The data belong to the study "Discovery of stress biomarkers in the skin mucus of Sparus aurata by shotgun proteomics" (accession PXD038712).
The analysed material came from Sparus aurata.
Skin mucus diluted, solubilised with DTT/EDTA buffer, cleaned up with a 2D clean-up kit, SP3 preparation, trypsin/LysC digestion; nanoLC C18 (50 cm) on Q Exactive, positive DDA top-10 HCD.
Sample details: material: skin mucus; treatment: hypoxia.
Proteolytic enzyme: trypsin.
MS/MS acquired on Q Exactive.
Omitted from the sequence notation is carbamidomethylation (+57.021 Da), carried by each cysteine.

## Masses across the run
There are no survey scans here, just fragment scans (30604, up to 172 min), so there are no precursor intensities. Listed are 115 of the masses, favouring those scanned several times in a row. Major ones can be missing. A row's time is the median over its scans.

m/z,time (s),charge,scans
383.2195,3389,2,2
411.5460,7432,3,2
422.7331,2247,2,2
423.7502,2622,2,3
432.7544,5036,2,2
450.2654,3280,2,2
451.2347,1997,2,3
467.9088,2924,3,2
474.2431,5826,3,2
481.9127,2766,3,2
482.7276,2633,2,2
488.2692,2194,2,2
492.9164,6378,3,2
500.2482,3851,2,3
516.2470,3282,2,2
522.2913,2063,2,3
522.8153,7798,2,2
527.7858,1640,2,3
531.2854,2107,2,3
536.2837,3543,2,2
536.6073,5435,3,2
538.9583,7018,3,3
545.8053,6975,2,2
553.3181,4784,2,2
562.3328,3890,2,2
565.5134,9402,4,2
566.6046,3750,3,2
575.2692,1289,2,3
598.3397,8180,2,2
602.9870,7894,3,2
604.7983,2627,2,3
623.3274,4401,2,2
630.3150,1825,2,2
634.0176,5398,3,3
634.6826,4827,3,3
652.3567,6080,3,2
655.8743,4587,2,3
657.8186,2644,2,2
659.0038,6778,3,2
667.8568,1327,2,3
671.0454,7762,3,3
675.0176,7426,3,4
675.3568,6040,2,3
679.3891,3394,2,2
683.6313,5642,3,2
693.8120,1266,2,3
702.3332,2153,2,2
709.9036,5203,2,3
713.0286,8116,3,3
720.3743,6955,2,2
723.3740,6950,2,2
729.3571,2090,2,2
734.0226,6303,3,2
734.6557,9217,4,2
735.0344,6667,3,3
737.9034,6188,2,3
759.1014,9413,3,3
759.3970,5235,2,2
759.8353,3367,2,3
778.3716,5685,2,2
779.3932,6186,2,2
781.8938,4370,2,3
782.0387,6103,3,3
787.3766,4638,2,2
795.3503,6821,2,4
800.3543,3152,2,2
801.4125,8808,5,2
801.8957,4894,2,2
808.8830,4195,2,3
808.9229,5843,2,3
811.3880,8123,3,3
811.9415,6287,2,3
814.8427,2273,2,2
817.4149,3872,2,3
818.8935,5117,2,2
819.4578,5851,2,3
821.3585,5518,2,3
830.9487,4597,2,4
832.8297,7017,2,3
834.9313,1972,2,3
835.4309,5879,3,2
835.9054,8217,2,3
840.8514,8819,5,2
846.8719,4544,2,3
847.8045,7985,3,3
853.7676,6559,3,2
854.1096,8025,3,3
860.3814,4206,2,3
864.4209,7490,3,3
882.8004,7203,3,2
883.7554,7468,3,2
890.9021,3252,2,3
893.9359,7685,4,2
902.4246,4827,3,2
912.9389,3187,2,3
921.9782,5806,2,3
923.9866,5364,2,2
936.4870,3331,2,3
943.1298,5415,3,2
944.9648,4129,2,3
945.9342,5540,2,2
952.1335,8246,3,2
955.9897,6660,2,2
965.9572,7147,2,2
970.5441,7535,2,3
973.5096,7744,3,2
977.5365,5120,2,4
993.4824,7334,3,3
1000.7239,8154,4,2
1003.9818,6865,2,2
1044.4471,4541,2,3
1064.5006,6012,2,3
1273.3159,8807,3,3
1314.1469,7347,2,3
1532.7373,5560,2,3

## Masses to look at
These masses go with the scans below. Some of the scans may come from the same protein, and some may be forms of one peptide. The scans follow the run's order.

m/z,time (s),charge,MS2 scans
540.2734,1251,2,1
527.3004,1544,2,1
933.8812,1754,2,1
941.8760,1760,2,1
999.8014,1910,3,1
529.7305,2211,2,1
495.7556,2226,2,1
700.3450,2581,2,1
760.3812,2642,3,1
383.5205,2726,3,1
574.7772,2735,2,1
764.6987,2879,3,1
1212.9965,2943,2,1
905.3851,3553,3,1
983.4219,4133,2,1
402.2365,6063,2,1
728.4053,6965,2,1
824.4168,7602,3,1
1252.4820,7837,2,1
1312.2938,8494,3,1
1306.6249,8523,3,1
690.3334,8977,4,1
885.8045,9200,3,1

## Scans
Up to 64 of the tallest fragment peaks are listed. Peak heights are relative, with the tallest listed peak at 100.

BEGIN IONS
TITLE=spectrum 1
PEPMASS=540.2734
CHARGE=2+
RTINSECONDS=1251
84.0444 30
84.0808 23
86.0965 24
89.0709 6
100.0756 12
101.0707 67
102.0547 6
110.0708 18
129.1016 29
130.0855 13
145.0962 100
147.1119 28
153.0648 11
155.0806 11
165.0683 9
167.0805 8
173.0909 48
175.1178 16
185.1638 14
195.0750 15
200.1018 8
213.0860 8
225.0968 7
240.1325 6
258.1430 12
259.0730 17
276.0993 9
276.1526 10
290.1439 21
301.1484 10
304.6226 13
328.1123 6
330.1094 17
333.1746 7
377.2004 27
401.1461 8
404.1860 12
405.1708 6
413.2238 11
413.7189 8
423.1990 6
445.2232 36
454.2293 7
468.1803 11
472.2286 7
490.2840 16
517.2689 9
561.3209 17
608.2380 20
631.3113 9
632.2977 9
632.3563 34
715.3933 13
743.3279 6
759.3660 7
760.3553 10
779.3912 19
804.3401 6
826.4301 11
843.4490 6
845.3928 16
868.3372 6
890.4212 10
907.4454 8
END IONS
Assignments: 147.11 -> y1+ | 276.15 -> y2+ | 377.20 -> y3+ | 490.28 -> y4+ | 561.32 -> y5+ | 632.36 -> y6+ | 779.39 -> y7+ | 907.45 -> y8+ | 454.23 -> y8++ | 173.09 -> b2+ | 301.15 -> b3+ | 129.10 -> y1-H2O+ | 130.09 -> y1-NH3+ | 258.14 -> y2-H2O+ | 715.39 -> y7-CH4SO+ | 843.45 -> y8-CH4SO+ | 890.42 -> y8-NH3+ | 445.22 -> y8-H2O++ | 155.08 -> b2-H2O+ | 145.10 -> a2+ | 200.10 -> internal-AQ | 276.10 -> internal-QM(ox) | 84.04 -> imm(E-H2O) | 84.08 -> imm(K-NH3) | 86.10 -> imm(L/I) | 101.07 -> imm(Q) | 102.05 -> imm(E)
Proposed sequence: TAQM(ox)AALTEK, near certain
Protein: Stathmin (STMN1, A0A671W6H9)

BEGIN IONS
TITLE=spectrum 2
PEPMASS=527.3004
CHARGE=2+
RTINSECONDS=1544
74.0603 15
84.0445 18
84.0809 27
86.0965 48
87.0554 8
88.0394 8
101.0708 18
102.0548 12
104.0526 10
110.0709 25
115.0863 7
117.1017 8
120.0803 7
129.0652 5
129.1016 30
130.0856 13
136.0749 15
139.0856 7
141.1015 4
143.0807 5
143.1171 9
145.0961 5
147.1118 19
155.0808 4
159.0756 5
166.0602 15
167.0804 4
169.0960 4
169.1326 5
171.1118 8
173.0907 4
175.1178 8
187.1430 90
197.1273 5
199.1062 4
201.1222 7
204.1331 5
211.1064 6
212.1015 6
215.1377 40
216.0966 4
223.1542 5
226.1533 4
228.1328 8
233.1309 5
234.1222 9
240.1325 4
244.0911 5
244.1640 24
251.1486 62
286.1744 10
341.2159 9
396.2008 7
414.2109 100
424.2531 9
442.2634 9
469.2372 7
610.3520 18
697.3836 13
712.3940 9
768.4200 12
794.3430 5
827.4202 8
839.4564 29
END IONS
Assignments: 147.11 -> y1+ | 244.16 -> y2+ | 442.26 -> y4+ | 610.35 -> y6+ | 697.38 -> y7+ | 768.42 -> y8+ | 839.46 -> y9+ | 215.14 -> b2+ | 286.17 -> b3+ | 129.10 -> y1-H2O+ | 130.09 -> y1-NH3+ | 226.15 -> y2-H2O+ | 424.25 -> y4-H2O+ | 197.13 -> b2-H2O+ | 74.06 -> a1+ | 187.14 -> a2+ | 84.08 -> imm(K-NH3) | 86.10 -> imm(L/I)
Proposed sequence: TLAASPAPTPK, near certain
Protein: Eukaryotic translation initiation factor 4 gamma 3 (EIF4G3, A0A671YG19)

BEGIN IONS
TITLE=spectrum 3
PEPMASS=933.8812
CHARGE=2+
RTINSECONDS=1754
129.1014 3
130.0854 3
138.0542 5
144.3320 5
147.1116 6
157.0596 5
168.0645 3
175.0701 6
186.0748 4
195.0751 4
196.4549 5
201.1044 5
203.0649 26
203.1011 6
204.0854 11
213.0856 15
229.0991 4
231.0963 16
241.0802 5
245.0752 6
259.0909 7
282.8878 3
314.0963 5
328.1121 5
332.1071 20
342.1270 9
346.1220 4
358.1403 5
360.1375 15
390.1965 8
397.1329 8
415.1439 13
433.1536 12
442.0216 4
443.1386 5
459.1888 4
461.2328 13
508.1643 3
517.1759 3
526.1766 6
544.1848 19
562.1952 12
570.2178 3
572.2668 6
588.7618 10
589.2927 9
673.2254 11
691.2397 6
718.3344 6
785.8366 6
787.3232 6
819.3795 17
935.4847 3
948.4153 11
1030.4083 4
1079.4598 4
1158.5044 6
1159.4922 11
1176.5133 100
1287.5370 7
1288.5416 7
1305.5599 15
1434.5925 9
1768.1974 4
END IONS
Assignments: 147.11 -> y1+ | 390.20 -> y3+ | 461.23 -> y4+ | 589.29 -> y5+ | 718.33 -> y6+ | 819.38 -> y7+ | 948.42 -> y8+ | 1079.46 -> y9+ | 1176.51 -> y10+ | 588.76 -> y10++ | 1305.56 -> y11+ | 1434.59 -> y12+ | 203.06 -> b2+ | 332.11 -> b3+ | 433.15 -> b4+ | 562.20 -> b5+ | 691.24 -> b6+ | 129.10 -> y1-H2O+ | 130.09 -> y1-NH3+ | 572.27 -> y5-NH3+ | 1158.50 -> y10-H2O+ | 1159.49 -> y10-NH3+ | 1287.54 -> y11-H2O+ | 314.10 -> b3-H2O+ | 415.14 -> b4-H2O+ | 544.18 -> b5-H2O+ | 673.23 -> b6-H2O+ | 175.07 -> a2+ | 201.10 -> internal-PM-CO | 203.10 -> internal-ET-CO | 213.09 -> internal-ET-H2O | 229.10 -> internal-PM | 231.10 -> internal-ET | 241.08 -> internal-EE-H2O | 245.08 -> internal-DE | 259.09 -> internal-EE | 328.11 -> internal-DET-H2O | 342.13 -> internal-ETE-H2O | 346.12 -> internal-DET | 358.14 -> internal-EPM | 360.14 -> internal-ETE | 459.19 -> internal-PMET | 1288.54 -> y11-H2O+ isotope
Proposed sequence: SDETEEPMETEQANEK, near certain
Protein: Heat shock protein 4b (HSPA4, A0A671WZR4)

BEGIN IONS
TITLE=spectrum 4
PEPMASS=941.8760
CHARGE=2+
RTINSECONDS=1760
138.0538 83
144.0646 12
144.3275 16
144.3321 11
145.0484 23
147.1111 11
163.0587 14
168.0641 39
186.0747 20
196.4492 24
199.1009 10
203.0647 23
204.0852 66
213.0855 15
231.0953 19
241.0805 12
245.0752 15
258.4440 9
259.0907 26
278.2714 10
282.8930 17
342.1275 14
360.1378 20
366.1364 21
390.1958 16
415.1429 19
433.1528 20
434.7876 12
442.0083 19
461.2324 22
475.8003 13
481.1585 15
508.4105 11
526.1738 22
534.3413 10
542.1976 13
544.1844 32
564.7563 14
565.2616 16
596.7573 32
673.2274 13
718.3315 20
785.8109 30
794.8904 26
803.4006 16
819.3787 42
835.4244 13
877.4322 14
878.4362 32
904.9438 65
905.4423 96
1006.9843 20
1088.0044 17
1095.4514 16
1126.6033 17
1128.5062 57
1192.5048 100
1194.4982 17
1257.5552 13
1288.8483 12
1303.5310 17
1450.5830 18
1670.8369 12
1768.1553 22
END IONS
Relative to scan 3, the neutral mass is about 15.99 Da heavier. Shared peaks include that scan's b2+, b4+, y1+, y3+, y4+, y6+ and y7+. Shifted by that mass, divided by the ion's charge: that scan's y9+ to 1095.45, y10+ to 1192.50, y10++ to 596.76, y12+ to 1450.58.
Assignments: 147.11 -> y1+ | 390.20 -> y3+ | 461.23 -> y4+ | 718.33 -> y6+ | 819.38 -> y7+ | 1095.45 -> y9+ | 1192.50 -> y10+ | 596.76 -> y10++ | 1450.58 -> y12+ | 203.06 -> b2+ | 433.15 -> b4+ | 1128.51 -> y10-CH4SO+ | 564.76 -> y10-CH4SO++ | 1257.56 -> y11-CH4SO+ | 1303.53 -> y11-H2O+ | 415.14 -> b4-H2O+ | 544.18 -> b5-H2O+ | 673.23 -> b6-H2O+ | 342.13 -> internal-ETE-H2O | 360.14 -> internal-ETE | 565.26 -> y10-CH4SO++ isotope
Proposed sequence: SDETEEPM(ox)ETEQANEK, near certain
Protein: Heat shock protein 4b (HSPA4, A0A671WZR4)

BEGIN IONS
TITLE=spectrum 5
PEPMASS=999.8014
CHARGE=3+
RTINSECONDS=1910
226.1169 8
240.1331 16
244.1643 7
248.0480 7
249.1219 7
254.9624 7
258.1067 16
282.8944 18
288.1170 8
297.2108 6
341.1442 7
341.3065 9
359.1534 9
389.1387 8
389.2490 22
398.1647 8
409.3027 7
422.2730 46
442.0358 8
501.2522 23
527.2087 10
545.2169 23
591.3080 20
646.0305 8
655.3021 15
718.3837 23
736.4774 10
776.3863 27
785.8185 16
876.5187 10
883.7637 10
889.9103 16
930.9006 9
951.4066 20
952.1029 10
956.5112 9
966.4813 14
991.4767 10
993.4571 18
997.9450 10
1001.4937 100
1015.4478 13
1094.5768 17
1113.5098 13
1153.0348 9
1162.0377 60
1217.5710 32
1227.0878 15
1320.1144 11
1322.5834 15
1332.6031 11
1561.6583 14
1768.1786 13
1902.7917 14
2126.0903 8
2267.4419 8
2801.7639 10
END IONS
Assignments: none made
Proposed sequence: no reliable match

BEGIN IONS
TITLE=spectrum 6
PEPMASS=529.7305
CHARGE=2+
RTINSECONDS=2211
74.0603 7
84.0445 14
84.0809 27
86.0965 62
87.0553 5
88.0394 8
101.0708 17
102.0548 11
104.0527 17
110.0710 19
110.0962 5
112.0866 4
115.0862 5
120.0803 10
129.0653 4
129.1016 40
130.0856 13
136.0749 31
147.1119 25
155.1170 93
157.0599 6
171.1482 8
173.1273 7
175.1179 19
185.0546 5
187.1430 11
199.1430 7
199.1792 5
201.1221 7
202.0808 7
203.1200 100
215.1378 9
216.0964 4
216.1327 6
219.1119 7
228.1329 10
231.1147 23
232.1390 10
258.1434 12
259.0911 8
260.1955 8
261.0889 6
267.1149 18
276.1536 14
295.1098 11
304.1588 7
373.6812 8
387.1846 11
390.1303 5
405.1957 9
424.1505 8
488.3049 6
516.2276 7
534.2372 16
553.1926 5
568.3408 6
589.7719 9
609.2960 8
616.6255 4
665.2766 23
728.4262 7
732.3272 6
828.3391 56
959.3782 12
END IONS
Assignments: 147.11 -> y1+ | 276.15 -> y2+ | 405.20 -> y3+ | 534.24 -> y4+ | 665.28 -> y5+ | 828.34 -> y6+ | 959.38 -> y7+ | 231.11 -> b2+ | 129.10 -> y1-H2O+ | 130.09 -> y1-NH3+ | 258.14 -> y2-H2O+ | 387.18 -> y3-H2O+ | 516.23 -> y4-H2O+ | 203.12 -> a2+ | 390.13 -> internal-MEE | 424.15 -> internal-YME | 553.19 -> internal-YMEE | 84.04 -> imm(E-H2O) | 84.08 -> imm(K-NH3) | 102.05 -> imm(E) | 104.05 -> imm(M) | 136.07 -> imm(Y)
Proposed sequence: VMYMEEEK, near certain
Protein: Heat shock protein 4b (HSPA4, A0A671WZR4)

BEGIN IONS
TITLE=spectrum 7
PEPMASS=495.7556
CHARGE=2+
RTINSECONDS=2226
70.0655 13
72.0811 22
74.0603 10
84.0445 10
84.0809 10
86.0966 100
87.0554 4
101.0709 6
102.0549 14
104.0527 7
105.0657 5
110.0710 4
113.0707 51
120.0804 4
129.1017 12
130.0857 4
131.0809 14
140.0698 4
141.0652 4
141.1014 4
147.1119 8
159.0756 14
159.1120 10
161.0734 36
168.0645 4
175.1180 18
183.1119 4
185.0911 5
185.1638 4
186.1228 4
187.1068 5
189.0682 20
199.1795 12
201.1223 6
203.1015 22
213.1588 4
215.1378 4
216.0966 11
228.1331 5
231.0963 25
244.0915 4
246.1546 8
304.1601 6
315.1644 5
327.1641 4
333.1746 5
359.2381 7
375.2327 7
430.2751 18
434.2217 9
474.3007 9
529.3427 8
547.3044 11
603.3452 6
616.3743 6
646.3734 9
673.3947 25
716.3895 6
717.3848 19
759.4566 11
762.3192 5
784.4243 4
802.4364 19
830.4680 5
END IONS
Assignments: 175.12 -> y1+ | 246.15 -> y2+ | 359.24 -> y3+ | 430.28 -> y4+ | 529.34 -> y5+ | 616.37 -> y6+ | 673.39 -> y7+ | 802.44 -> y8+ | 189.07 -> b2+ | 784.42 -> y8-H2O+ | 161.07 -> a2+ | 159.11 -> internal-SV-CO | 187.11 -> internal-SV | 315.16 -> internal-GSVA | 72.08 -> imm(V) | 84.04 -> imm(E-H2O) | 86.10 -> imm(L/I) | 102.05 -> imm(E) | 104.05 -> imm(M)
Proposed sequence: GMEGSVAIAR, near certain
Protein: 2-oxoglutarate dehydrogenase complex component E1 (OGDH, A0A671TLQ0)
Likely also present: TEIVITGEK/2 at m/z 495.28, with 147.11 -> y1+ | 231.10 -> b2+ | 333.17 -> y3+ | 434.22 -> y4+ | 547.30 -> y5+ | 646.37 -> y6+ | 759.46 -> y7+

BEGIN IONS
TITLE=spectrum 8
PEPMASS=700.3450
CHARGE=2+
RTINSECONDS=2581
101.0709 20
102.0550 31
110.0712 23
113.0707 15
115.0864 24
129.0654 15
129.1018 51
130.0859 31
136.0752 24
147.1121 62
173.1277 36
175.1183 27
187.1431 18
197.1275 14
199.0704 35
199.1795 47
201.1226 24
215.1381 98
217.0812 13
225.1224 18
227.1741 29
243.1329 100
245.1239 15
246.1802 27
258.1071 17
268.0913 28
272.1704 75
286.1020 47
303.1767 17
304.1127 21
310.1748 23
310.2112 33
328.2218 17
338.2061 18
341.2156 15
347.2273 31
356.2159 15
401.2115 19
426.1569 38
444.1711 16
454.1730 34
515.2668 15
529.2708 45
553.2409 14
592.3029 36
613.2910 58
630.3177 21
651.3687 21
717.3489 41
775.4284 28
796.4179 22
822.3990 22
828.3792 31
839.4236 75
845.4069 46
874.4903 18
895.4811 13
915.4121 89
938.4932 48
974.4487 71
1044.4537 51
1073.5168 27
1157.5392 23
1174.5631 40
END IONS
Assignments: 175.12 -> y1+ | 272.17 -> y2+ | 401.21 -> y3+ | 613.29 -> y5+ | 828.38 -> y7+ | 915.41 -> y8+ | 1044.45 -> y9+ | 1157.54 -> y10+ | 243.13 -> b2+ | 356.22 -> b3+ | 225.12 -> b2-H2O+ | 338.21 -> b3-H2O+ | 102.06 -> a1+ | 215.14 -> a2+ | 328.22 -> a3+ | 101.07 -> imm(Q)
Proposed sequence: ELLESQSPDEPR, very likely
Protein: Eukaryotic translation initiation factor 4 gamma 3 (EIF4G3, A0A671YG19)

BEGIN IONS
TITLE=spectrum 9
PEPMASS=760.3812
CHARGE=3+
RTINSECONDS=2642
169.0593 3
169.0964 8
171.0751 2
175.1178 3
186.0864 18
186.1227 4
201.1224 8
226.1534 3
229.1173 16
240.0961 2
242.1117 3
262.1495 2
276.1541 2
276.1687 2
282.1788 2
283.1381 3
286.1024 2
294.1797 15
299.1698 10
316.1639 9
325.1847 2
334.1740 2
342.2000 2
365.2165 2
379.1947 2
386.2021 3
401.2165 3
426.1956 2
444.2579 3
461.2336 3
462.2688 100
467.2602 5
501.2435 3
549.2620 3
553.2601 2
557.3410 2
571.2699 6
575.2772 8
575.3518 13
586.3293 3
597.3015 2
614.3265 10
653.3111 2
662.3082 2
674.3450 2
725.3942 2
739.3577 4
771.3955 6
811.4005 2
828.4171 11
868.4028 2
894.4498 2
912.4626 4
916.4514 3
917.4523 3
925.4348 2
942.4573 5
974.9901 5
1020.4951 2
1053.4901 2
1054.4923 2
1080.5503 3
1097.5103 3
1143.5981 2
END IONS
Assignments: 276.15 -> y2+ | 461.23 -> y4+ | 575.28 -> y5+ | 674.35 -> y6+ | 771.40 -> y7+ | 386.20 -> y7++ | 828.42 -> y8+ | 942.46 -> y9+ | 229.12 -> b2+ | 342.20 -> b3+ | 912.46 -> b8+ | 1080.55 -> b10+ | 925.43 -> y9-NH3+ | 1053.49 -> y10-NH3+ | 894.45 -> b8-H2O+ | 201.12 -> a2+ | 426.20 -> internal-PAEQ | 571.27 -> internal-PKEDT | 1054.49 -> y10-NH3+ isotope
Proposed sequence: VELPKEDTPAEQNGPVNGQEK, very likely
Protein: Heat shock protein 4b (HSPA4, A0A671WZR4)

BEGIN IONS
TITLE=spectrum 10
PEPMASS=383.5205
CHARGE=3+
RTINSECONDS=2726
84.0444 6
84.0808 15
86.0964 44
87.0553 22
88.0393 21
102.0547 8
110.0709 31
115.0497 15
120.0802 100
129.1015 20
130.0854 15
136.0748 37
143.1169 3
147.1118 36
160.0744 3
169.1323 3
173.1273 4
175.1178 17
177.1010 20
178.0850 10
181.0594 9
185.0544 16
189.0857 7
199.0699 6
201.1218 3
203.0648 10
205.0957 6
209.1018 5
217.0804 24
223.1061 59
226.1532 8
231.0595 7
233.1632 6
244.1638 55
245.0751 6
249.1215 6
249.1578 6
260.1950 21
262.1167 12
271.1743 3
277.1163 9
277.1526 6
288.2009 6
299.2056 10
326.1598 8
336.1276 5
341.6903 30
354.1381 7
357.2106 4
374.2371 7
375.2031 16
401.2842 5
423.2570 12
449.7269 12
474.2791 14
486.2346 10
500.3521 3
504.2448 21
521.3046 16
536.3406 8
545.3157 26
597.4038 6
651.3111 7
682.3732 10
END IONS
Assignments: 175.12 -> y1+ | 288.20 -> y2+ | 474.28 -> y3+ | 545.32 -> y4+ | 682.37 -> y5+ | 341.69 -> y5++ | 449.73 -> y7++ | 271.17 -> y2-NH3+ | 223.11 -> a2+ | 336.13 -> internal-SEH-H2O | 354.14 -> internal-SEH | 84.04 -> imm(E-H2O) | 86.10 -> imm(L/I) | 102.05 -> imm(E) | 110.07 -> imm(H) | 136.07 -> imm(Y)
Proposed sequence: SYSEHAWIR, near certain
Protein: Galactose-specific lectin nattectin-like (LOC115584950, A0A671U3V0)

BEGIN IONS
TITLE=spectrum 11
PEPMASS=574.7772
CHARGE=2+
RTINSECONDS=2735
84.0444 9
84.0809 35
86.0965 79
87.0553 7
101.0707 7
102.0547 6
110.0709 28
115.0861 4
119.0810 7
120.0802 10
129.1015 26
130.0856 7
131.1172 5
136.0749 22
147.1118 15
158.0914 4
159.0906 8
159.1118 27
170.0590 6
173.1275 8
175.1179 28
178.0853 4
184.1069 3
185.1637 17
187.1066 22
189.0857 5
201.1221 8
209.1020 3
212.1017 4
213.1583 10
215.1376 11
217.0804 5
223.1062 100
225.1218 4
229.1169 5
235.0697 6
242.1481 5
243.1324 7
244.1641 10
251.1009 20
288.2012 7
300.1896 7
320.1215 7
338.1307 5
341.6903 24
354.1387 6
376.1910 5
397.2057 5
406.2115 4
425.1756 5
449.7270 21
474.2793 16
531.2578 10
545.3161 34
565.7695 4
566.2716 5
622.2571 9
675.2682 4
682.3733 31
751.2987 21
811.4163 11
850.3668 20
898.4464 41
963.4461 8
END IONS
The same neutral mass as scan 10, in a different charge state and at about the same time. The peaks in common include scan 10's y1+, y2+, y3+, y4+, y5+, y5++ and y7++.
Assignments: 175.12 -> y1+ | 288.20 -> y2+ | 474.28 -> y3+ | 545.32 -> y4+ | 682.37 -> y5+ | 341.69 -> y5++ | 811.42 -> y6+ | 406.21 -> y6++ | 898.45 -> y7+ | 449.73 -> y7++ | 531.26 -> y8++ | 251.10 -> b2+ | 338.13 -> b3+ | 675.27 -> b6+ | 158.09 -> y1-NH3+ | 397.21 -> y6-H2O++ | 320.12 -> b3-H2O+ | 223.11 -> a2+ | 565.77 -> p-H2O++ | 189.09 -> internal-SE-CO | 209.10 -> internal-HA | 217.08 -> internal-SE | 354.14 -> internal-SEH | 425.18 -> internal-SEHA | 84.04 -> imm(E-H2O) | 86.10 -> imm(L/I) | 102.05 -> imm(E) | 110.07 -> imm(H) | 136.07 -> imm(Y) | 159.09 -> imm(W) | 566.27 -> p-H2O++ isotope
Proposed sequence: SYSEHAWIR, near certain
Protein: Galactose-specific lectin nattectin-like (LOC115584950, A0A671U3V0)

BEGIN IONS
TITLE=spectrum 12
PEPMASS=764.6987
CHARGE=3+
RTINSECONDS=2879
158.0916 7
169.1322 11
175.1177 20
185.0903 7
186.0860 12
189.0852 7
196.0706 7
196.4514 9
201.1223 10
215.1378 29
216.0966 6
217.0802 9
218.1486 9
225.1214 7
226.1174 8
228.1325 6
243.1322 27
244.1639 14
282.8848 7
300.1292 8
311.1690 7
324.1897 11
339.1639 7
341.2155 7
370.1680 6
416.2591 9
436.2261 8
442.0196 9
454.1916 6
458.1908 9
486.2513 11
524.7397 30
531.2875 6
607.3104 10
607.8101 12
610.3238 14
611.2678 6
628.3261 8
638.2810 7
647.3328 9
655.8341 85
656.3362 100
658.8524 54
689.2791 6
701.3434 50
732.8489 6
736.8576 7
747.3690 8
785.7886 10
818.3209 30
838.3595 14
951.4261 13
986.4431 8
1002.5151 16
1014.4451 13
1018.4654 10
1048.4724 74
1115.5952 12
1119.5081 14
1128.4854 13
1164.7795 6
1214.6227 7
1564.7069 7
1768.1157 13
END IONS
Assignments: 218.15 -> y2+ | 951.43 -> y9+ | 1048.47 -> y10+ | 524.74 -> y10++ | 1119.51 -> y11+ | 243.13 -> b2+ | 628.33 -> b7+ | 201.12 -> y2-NH3+ | 225.12 -> b2-H2O+ | 324.19 -> b3-H2O+ | 215.14 -> a2+ | 186.09 -> internal-GGA | 216.10 -> internal-TGG
Proposed sequence: ELVTGGATAAGSSAAPSDTEATEAK, very likely
Protein: TNFAIP3-interacting protein 1 (TNIP1, A0A671U1M7)

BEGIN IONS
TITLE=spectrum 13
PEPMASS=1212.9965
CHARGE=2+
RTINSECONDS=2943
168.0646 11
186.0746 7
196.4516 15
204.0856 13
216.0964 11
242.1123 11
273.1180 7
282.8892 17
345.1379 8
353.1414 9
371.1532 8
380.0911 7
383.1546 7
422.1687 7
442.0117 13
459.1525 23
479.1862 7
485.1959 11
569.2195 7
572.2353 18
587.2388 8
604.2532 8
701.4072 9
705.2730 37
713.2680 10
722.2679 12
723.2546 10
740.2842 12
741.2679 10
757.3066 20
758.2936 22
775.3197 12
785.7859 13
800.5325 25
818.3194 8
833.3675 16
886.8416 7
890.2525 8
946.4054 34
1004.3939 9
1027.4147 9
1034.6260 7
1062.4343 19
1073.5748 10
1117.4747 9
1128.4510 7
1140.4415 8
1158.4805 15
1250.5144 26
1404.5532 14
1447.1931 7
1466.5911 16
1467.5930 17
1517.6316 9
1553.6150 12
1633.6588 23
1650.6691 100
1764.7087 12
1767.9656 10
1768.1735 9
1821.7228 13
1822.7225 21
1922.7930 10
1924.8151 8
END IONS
Assignments: 705.27 -> y6+ | 833.37 -> y7+ | 1062.43 -> y9+ | 1250.51 -> y11+ | 1466.59 -> y13+ | 1553.62 -> y14+ | 1650.67 -> y15+ | 1764.71 -> y16+ | 1821.72 -> y17+ | 1922.79 -> y18+ | 604.25 -> b6+ | 775.32 -> b8+ | 1633.66 -> y15-NH3+ | 242.11 -> b3-H2O+ | 371.15 -> b4-H2O+ | 485.20 -> b5-H2O+ | 757.31 -> b8-H2O+ | 758.29 -> b8-NH3+ | 216.10 -> internal-NT | 273.12 -> internal-NTG | 345.14 -> internal-TEN | 459.15 -> internal-PDMD | 572.24 -> internal-PDMDL | 1467.59 -> y13+ isotope | 1822.72 -> y17+ isotope
Proposed sequence: GTTENTGNPSSESTDNKPDMDLD, very likely
Protein: Heat shock protein 4b (HSPA4, A0A671WZR4)

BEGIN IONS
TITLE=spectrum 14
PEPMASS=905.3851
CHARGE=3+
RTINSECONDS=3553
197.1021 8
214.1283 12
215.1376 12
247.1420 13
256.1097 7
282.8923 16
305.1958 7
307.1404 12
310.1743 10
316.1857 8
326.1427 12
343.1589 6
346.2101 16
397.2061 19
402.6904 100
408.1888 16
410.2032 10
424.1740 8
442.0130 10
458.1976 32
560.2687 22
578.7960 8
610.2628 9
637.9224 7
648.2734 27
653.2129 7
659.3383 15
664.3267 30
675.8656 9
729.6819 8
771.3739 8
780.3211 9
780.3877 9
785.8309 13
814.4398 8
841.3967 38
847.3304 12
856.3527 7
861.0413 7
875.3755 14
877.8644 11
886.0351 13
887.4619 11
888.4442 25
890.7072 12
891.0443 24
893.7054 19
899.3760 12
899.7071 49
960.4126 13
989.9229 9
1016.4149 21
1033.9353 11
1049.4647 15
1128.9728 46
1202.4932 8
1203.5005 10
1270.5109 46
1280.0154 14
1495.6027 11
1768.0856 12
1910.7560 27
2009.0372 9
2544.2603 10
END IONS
Assignments: 648.27 -> y5+ | 402.69 -> y6++ | 610.26 -> y9++ | 877.86 -> y14++ | 1128.97 -> y18++ | 214.13 -> b2+ | 458.20 -> b4+ | 847.33 -> b7+ | 424.17 -> b7++ | 960.41 -> b8+ | 1495.60 -> b13+ | 1910.76 -> b16+ | 1033.94 -> b17++ | 1270.51 -> b21++ | 1016.41 -> y8-NH3+ | 1202.49 -> y9-NH3+ | 989.92 -> y16-NH3++ | 197.10 -> b2-NH3+ | 326.14 -> b3-NH3+ | 899.38 -> p-H2O+++ | 899.71 -> p-NH3+++ | 1203.50 -> y9-NH3+ isotope
Proposed sequence: GREDCTQINSGNYWNDRPCTDR, very likely
Protein: Galactose-specific lectin nattectin-like (LOC115584950, A0A671U3V0)

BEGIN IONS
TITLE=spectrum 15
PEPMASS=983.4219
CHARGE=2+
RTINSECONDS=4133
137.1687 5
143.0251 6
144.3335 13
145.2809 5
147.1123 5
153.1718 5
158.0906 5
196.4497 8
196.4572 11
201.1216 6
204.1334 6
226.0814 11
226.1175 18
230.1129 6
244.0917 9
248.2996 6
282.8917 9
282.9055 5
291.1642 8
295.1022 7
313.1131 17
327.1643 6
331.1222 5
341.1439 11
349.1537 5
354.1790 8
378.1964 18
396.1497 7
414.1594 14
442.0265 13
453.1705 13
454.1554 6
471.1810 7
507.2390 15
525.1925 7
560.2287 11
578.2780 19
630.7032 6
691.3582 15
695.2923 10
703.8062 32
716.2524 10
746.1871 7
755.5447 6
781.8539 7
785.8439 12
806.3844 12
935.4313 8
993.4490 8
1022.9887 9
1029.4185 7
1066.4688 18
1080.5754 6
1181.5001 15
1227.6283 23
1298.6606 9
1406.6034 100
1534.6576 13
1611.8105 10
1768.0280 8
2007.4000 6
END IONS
Assignments: 147.11 -> y1+ | 204.13 -> y2+ | 291.16 -> y3+ | 378.20 -> y4+ | 507.24 -> y5+ | 578.28 -> y6+ | 691.36 -> y7+ | 806.38 -> y8+ | 935.43 -> y9+ | 1066.47 -> y10+ | 1181.50 -> y11+ | 1406.60 -> y13+ | 703.81 -> y13++ | 1534.66 -> y15+ | 244.09 -> b2+ | 331.12 -> b3+ | 560.23 -> b6+ | 695.29 -> y13-NH3++ | 226.08 -> b2-H2O+ | 313.11 -> b3-H2O+ | 414.16 -> b4-H2O+ | 471.18 -> b5-H2O+ | 226.12 -> internal-PQ | 230.11 -> internal-TGA | 327.16 -> internal-TGAP | 341.14 -> internal-PQD | 716.25 -> internal-PQDMED
Proposed sequence: ENSTGAPQDMEDLAESSGK, near certain
Protein: Eukaryotic translation initiation factor 4 gamma 3 (EIF4G3, A0A671YG19)

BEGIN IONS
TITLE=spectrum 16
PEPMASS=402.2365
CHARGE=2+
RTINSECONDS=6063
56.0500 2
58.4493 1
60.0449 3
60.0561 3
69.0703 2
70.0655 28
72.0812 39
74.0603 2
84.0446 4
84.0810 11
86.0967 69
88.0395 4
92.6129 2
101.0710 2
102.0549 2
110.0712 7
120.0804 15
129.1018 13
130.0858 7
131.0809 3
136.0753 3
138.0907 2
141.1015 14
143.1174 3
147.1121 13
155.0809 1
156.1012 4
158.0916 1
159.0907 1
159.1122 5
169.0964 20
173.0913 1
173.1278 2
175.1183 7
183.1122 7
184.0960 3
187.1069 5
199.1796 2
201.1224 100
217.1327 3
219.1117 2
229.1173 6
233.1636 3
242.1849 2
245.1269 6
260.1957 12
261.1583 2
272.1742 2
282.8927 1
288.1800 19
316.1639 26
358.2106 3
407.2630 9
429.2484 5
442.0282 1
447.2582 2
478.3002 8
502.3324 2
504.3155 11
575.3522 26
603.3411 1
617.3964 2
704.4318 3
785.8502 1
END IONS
Assignments: 147.11 -> y1+ | 260.20 -> y2+ | 407.26 -> y3+ | 478.30 -> y4+ | 575.35 -> y5+ | 288.18 -> y5++ | 229.12 -> b2+ | 129.10 -> y1-H2O+ | 130.09 -> y1-NH3+ | 242.18 -> y2-H2O+ | 88.04 -> a1+ | 201.12 -> a2+ | 141.10 -> internal-PA-CO | 169.10 -> internal-PA | 219.11 -> internal-AF | 233.16 -> internal-FL-CO | 261.16 -> internal-FL | 316.16 -> internal-PAF | 429.25 -> internal-LPAF | 70.07 -> imm(P) | 84.08 -> imm(K-NH3) | 86.10 -> imm(L/I) | 120.08 -> imm(F)
Proposed sequence: DLPAFLK, very likely
Protein: Zgc:85932 (zgc:85932, A0A671WES0)

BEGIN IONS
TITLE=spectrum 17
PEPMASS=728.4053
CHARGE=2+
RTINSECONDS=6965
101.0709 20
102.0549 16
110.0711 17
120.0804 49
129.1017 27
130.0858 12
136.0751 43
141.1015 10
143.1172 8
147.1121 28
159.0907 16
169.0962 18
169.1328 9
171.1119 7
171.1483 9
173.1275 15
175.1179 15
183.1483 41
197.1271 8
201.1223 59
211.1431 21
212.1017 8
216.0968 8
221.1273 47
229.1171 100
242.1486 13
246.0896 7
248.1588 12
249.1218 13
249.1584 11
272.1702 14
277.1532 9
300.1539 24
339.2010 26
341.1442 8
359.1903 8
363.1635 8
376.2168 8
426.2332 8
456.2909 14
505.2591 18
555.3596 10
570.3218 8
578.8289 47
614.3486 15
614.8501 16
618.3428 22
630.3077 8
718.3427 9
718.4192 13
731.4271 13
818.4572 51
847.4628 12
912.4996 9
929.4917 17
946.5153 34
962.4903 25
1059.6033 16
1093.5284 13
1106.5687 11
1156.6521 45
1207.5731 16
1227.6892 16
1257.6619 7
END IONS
Assignments: 147.11 -> y1+ | 248.16 -> y2+ | 376.22 -> y3+ | 505.26 -> y4+ | 618.34 -> y5+ | 731.43 -> y6+ | 818.46 -> y7+ | 946.52 -> y8+ | 1059.60 -> y9+ | 1156.65 -> y10+ | 578.83 -> y10++ | 1227.69 -> y11+ | 614.35 -> y11++ | 229.12 -> b2+ | 300.15 -> b3+ | 129.10 -> y1-H2O+ | 130.09 -> y1-NH3+ | 359.19 -> y3-NH3+ | 929.49 -> y8-NH3+ | 570.32 -> y10-NH3++ | 201.12 -> a2+ | 141.10 -> internal-AP-CO | 169.10 -> internal-AP | 183.15 -> internal-PL-CO | 211.14 -> internal-PL | 216.10 -> internal-QS | 242.15 -> internal-LQ | 339.20 -> internal-PLQ | 426.23 -> internal-PLQS | 101.07 -> imm(Q) | 102.05 -> imm(E) | 614.85 -> y11++ isotope
Proposed sequence: VEAPLQSLLEQTK, near certain
Protein: Heat shock protein 4b (HSPA4, A0A671WZR4)

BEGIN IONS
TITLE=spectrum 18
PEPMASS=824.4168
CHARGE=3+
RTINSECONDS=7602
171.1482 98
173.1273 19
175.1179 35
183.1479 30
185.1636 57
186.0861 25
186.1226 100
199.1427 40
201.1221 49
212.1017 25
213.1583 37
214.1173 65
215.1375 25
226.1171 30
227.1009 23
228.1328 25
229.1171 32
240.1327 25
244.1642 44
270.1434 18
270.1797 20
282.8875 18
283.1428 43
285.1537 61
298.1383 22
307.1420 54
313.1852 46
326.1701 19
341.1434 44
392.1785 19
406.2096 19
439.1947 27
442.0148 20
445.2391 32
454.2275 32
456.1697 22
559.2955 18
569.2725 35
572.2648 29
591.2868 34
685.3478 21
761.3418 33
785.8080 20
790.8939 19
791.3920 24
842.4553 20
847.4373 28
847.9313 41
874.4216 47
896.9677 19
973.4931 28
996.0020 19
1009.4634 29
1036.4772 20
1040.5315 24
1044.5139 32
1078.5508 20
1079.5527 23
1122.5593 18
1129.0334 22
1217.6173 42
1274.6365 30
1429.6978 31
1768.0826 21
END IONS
Assignments: 307.14 -> y2+ | 406.21 -> y3+ | 569.27 -> y4+ | 1078.55 -> y9+ | 791.39 -> y21+++ | 199.14 -> b2+ | 313.19 -> b3+ | 171.15 -> a2+ | 1079.55 -> y9+ isotope
Proposed sequence: VVNAPIFHVN(deam)ADDPEAVIYVCK, likely / VVNAPIFHVNADDPEAVIYVCK at M+1, long shot
The 1 Da shift has two readings: isotope or deamidation.
Protein: 2-oxoglutarate dehydrogenase complex component E1 (OGDH, A0A671TLQ0), if the peptide is right

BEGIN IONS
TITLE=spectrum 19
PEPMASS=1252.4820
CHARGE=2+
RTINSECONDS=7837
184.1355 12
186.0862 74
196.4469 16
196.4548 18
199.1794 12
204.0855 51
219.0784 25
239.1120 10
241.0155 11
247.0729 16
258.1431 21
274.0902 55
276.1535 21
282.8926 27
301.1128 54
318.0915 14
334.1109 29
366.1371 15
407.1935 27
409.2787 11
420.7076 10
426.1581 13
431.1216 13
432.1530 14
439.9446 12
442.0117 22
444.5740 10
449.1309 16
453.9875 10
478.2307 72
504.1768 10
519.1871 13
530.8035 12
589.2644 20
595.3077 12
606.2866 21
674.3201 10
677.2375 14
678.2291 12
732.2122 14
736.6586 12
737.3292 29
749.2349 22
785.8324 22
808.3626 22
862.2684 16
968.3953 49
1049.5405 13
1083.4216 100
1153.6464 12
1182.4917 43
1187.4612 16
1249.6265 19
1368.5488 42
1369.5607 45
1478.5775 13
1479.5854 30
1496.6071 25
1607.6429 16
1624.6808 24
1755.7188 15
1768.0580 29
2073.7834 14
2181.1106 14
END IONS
Assignments: 276.15 -> y2+ | 407.19 -> y3+ | 478.23 -> y4+ | 606.29 -> y5+ | 737.33 -> y6+ | 808.36 -> y7+ | 968.40 -> y8+ | 1083.42 -> y9+ | 1182.49 -> y10+ | 1368.55 -> y12+ | 1496.61 -> y13+ | 1624.68 -> y14+ | 1755.72 -> y15+ | 186.09 -> b2+ | 301.11 -> b3+ | 432.15 -> b4+ | 519.19 -> b5+ | 749.23 -> b7+ | 258.14 -> y2-H2O+ | 589.26 -> y5-NH3+ | 1479.59 -> y13-NH3+ | 1607.64 -> y14-NH3+ | 732.21 -> b7-NH3+ | 862.27 -> b8-H2O+ | 219.08 -> internal-MS | 247.07 -> internal-DM | 318.09 -> internal-SDD | 449.13 -> internal-DMSD | 1369.56 -> y12+ isotope
Proposed sequence: NADMSDDMQQDAVDCAMQAMEK, near certain
Protein: a variant or close relative of Dynein light chain (dynll1, A0A671YLY3)

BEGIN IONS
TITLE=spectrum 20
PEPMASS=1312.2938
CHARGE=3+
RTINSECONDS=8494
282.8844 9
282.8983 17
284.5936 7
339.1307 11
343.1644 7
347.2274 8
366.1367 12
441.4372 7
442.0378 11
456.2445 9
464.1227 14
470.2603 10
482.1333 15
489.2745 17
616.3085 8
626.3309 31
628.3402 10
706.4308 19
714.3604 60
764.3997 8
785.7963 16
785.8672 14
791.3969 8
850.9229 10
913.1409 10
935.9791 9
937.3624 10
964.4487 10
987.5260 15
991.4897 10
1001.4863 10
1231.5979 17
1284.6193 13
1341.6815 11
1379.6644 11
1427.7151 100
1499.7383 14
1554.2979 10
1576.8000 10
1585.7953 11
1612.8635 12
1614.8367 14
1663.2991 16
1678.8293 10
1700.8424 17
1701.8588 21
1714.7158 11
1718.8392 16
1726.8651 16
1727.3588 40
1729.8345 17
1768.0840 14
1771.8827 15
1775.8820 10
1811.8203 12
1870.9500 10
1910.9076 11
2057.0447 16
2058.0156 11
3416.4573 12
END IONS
Assignments: 489.27 -> y5+ | 626.33 -> y6+ | 987.53 -> y9+ | 1231.60 -> y11+ | 616.31 -> y11++ | 1427.72 -> y13+ | 714.36 -> y13++ | 1700.84 -> y16+ | 850.92 -> y16++ | 1771.88 -> y17+ | 1870.95 -> y18+ | 935.98 -> y18++ | 1499.74 -> y28++ | 1678.83 -> y32++ | 1727.36 -> y33++ | 482.13 -> b4+ | 937.36 -> b9+ | 991.49 -> y19-NH3++ | 1718.84 -> y33-NH3++ | 464.12 -> b4-H2O+ | 456.24 -> internal-PSTGL | 470.26 -> internal-LN(deam)QI | 1701.86 -> y16+ isotope
Proposed sequence: SM(ox)SCPSTGLTEENLN(deam)QIGQVASSVPVEDFTIHGGLSR, long shot / SM(ox)SCPSTGLTEEN(deam)LNQIGQVASSVPVEDFTIHGGLSR, long shot / SM(ox)SCPSTGLTEENLNQIGQ(deam)VASSVPVEDFTIHGGLSR, long shot / SM(ox)SCPSTGLTEENLNQ(deam)IGQVASSVPVEDFTIHGGLSR, long shot
Same sequence; the site is what is uncertain.
Protein: 2-oxoglutarate dehydrogenase complex component E1 (OGDH, A0A671TLQ0)

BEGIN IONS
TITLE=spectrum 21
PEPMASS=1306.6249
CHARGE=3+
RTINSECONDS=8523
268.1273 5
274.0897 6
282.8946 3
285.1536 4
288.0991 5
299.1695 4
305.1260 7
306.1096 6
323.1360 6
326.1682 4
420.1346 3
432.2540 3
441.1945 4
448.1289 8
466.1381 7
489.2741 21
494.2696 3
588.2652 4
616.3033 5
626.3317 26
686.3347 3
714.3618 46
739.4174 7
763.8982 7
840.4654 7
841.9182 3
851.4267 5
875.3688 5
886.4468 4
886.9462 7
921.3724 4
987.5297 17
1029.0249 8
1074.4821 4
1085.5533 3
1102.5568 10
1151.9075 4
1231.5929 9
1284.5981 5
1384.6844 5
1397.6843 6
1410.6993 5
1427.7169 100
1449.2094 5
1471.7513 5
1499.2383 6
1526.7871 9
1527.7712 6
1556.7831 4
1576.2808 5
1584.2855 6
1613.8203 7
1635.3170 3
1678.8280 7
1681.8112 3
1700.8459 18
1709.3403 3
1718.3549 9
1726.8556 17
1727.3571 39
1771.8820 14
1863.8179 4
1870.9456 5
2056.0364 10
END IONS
Assignments: 432.25 -> y4+ | 489.27 -> y5+ | 626.33 -> y6+ | 739.42 -> y7+ | 840.47 -> y8+ | 987.53 -> y9+ | 494.27 -> y9++ | 1102.56 -> y10+ | 1231.59 -> y11+ | 616.30 -> y11++ | 1427.72 -> y13+ | 714.36 -> y13++ | 1526.79 -> y14+ | 763.90 -> y14++ | 1613.82 -> y15+ | 1700.85 -> y16+ | 1771.88 -> y17+ | 886.45 -> y17++ | 1870.95 -> y18+ | 2056.04 -> y20+ | 1499.24 -> y28++ | 1584.29 -> y30++ | 1726.86 -> y33++ | 306.11 -> b3+ | 466.14 -> b4+ | 921.37 -> b9+ | 1410.70 -> y13-NH3+ | 841.92 -> y16-H2O++ | 1718.35 -> y33-NH3++ | 288.10 -> b3-H2O+ | 448.13 -> b4-H2O+ | 285.15 -> internal-GQV | 299.17 -> internal-QIG | 326.17 -> internal-PVE | 441.19 -> internal-PVED | 588.27 -> internal-PVEDF | 886.95 -> y17++ isotope | 1727.36 -> y33++ isotope
Proposed sequence: SMSCPSTGLTEENLNQIGQVASSVPVEDFTIHGGLSR, near certain
Protein: 2-oxoglutarate dehydrogenase complex component E1 (OGDH, A0A671TLQ0)

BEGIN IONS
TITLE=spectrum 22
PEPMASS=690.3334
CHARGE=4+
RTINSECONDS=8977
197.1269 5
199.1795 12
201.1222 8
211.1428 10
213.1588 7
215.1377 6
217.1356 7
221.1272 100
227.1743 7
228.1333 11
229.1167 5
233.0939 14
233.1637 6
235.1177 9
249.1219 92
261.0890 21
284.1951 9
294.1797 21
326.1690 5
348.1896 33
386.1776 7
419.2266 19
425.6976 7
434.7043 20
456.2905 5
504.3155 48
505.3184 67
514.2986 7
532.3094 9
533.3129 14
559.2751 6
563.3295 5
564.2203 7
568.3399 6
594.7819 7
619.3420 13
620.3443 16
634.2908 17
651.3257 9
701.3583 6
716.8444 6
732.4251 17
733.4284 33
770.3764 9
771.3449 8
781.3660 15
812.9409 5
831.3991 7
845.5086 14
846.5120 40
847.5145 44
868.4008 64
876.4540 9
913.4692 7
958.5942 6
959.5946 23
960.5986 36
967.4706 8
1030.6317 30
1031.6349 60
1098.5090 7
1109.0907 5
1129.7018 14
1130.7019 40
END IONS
Assignments: 634.29 -> y5+ | 771.34 -> y6+ | 386.18 -> y6++ | 868.40 -> y7+ | 434.70 -> y7++ | 967.47 -> y8+ | 1098.51 -> y9+ | 261.09 -> b2+ | 559.28 -> b10++ | 716.84 -> b13++ | 781.37 -> b14++ | 425.70 -> y7-H2O++ | 233.09 -> a2+
Proposed sequence: MEIVDHALHALSDEVMVPHSGWER, very likely
Protein: Catenin delta 1 (CTNND1, A0A671YXH2)

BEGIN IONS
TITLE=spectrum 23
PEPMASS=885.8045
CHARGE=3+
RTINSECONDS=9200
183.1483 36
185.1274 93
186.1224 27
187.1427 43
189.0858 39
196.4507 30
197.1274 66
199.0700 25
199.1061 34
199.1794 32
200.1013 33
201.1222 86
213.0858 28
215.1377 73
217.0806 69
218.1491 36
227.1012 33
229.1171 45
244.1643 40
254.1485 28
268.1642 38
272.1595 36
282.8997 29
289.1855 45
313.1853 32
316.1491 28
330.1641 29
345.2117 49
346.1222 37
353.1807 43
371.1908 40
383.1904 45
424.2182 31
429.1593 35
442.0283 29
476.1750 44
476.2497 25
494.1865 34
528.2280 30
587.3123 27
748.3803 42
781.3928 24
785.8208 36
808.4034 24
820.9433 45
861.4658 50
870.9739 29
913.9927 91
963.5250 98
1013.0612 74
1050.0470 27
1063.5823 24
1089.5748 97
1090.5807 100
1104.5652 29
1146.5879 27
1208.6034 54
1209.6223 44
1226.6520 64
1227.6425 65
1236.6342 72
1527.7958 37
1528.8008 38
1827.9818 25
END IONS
Assignments: 218.15 -> y2+ | 289.19 -> y3+ | 748.38 -> y8+ | 861.47 -> y9+ | 1089.57 -> y11+ | 1527.80 -> y15+ | 820.94 -> y16++ | 913.99 -> y18++ | 963.53 -> y19++ | 1013.06 -> y20++ | 1063.58 -> y21++ | 185.13 -> b2+ | 272.16 -> b3+ | 201.12 -> y2-NH3+ | 254.15 -> b3-H2O+ | 383.19 -> b4-H2O+ | 244.16 -> a3+ | 187.14 -> internal-TL-CO | 189.09 -> internal-ST | 197.13 -> internal-TL-H2O | 199.07 -> internal-SE-H2O | 215.14 -> internal-TL | 217.08 -> internal-SE | 229.12 -> internal-EV | 316.15 -> internal-SLD | 330.16 -> internal-LSE | 346.12 -> internal-SEE | 371.19 -> internal-LDAA | 1090.58 -> y11+ isotope | 1528.80 -> y15+ isotope
Proposed sequence: ALSEETVVSVLSTLHEVLGSSLDAAK, near certain
Protein: Catenin delta 1 (CTNND1, A0A671YXH2)

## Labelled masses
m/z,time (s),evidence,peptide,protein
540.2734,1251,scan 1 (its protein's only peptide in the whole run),TAQM(ox)AALTEK,STMN1 (rests on one peptide)
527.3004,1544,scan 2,TLAASPAPTPK,EIF4G3
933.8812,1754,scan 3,SDETEEPMETEQANEK,HSPA4
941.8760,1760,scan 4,SDETEEPM(ox)ETEQANEK,HSPA4
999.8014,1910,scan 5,unassigned,-
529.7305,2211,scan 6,VMYMEEEK,HSPA4
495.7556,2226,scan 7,GMEGSVAIAR,OGDH
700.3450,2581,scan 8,ELLESQSPDEPR,EIF4G3
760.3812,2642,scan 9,VELPKEDTPAEQNGPVNGQEK,HSPA4
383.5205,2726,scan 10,SYSEHAWIR,Galactose-specific lectin nattectin-like (A0A671U3V0)
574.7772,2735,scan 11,SYSEHAWIR,Galactose-specific lectin nattectin-like (A0A671U3V0)
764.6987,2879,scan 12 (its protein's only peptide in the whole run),ELVTGGATAAGSSAAPSDTEATEAK,TNIP1 (rests on one peptide)
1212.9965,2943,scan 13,GTTENTGNPSSESTDNKPDMDLD,HSPA4
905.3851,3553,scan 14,GREDCTQINSGNYWNDRPCTDR,Galactose-specific lectin nattectin-like (A0A671U3V0)
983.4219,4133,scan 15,ENSTGAPQDMEDLAESSGK,EIF4G3
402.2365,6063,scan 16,DLPAFLK,Zgc:85932 (A0A671WES0)
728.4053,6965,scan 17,VEAPLQSLLEQTK,HSPA4
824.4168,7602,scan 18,VVNAPIFHVN(deam)ADDPEAVIYVCK (uncertain),"OGDH, if the peptide is right"
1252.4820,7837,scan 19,NADMSDDMQQDAVDCAMQAMEK,a variant or close relative of dynll1
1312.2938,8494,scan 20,SM(ox)SCPSTGLTEENLN(deam)QIGQVASSVPVEDFTIHGGLSR (site uncertain),OGDH
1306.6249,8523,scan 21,SMSCPSTGLTEENLNQIGQVASSVPVEDFTIHGGLSR,OGDH
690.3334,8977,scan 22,MEIVDHALHALSDEVMVPHSGWER,CTNND1
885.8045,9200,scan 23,ALSEETVVSVLSTLHEVLGSSLDAAK,CTNND1

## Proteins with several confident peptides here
- Scans 2, 8 and 15: 3 peptides of Eukaryotic translation initiation factor 4 gamma 3 (EIF4G3, A0A671YG19). These scans cover residues 528-538, 794-812 and 1365-1376 of its 1789 residues.
- Scans 3, 4, 6, 9, 13 and 17: 5 peptides of Heat shock protein 4b (HSPA4, A0A671WZR4). These scans cover residues 103-110, 317-329, 503-518, 798-818 and 827-849 of its 849 residues.
- Scans 7, 20 and 21: 2 peptides of 2-oxoglutarate dehydrogenase complex component E1 (OGDH, A0A671TLQ0). These scans cover residues 632-668 and 951-960 of its 1054 residues. Scan 18 may belong here too.
- Scans 10, 11 and 14: 2 peptides of Galactose-specific lectin nattectin-like (LOC115584950, A0A671U3V0). These scans cover residues 73-81 and 130-151 of its 160 residues.
- Scans 22 and 23: 2 peptides of Catenin delta 1 (CTNND1, A0A671YXH2). These scans cover residues 463-486 and 746-771 of its 917 residues.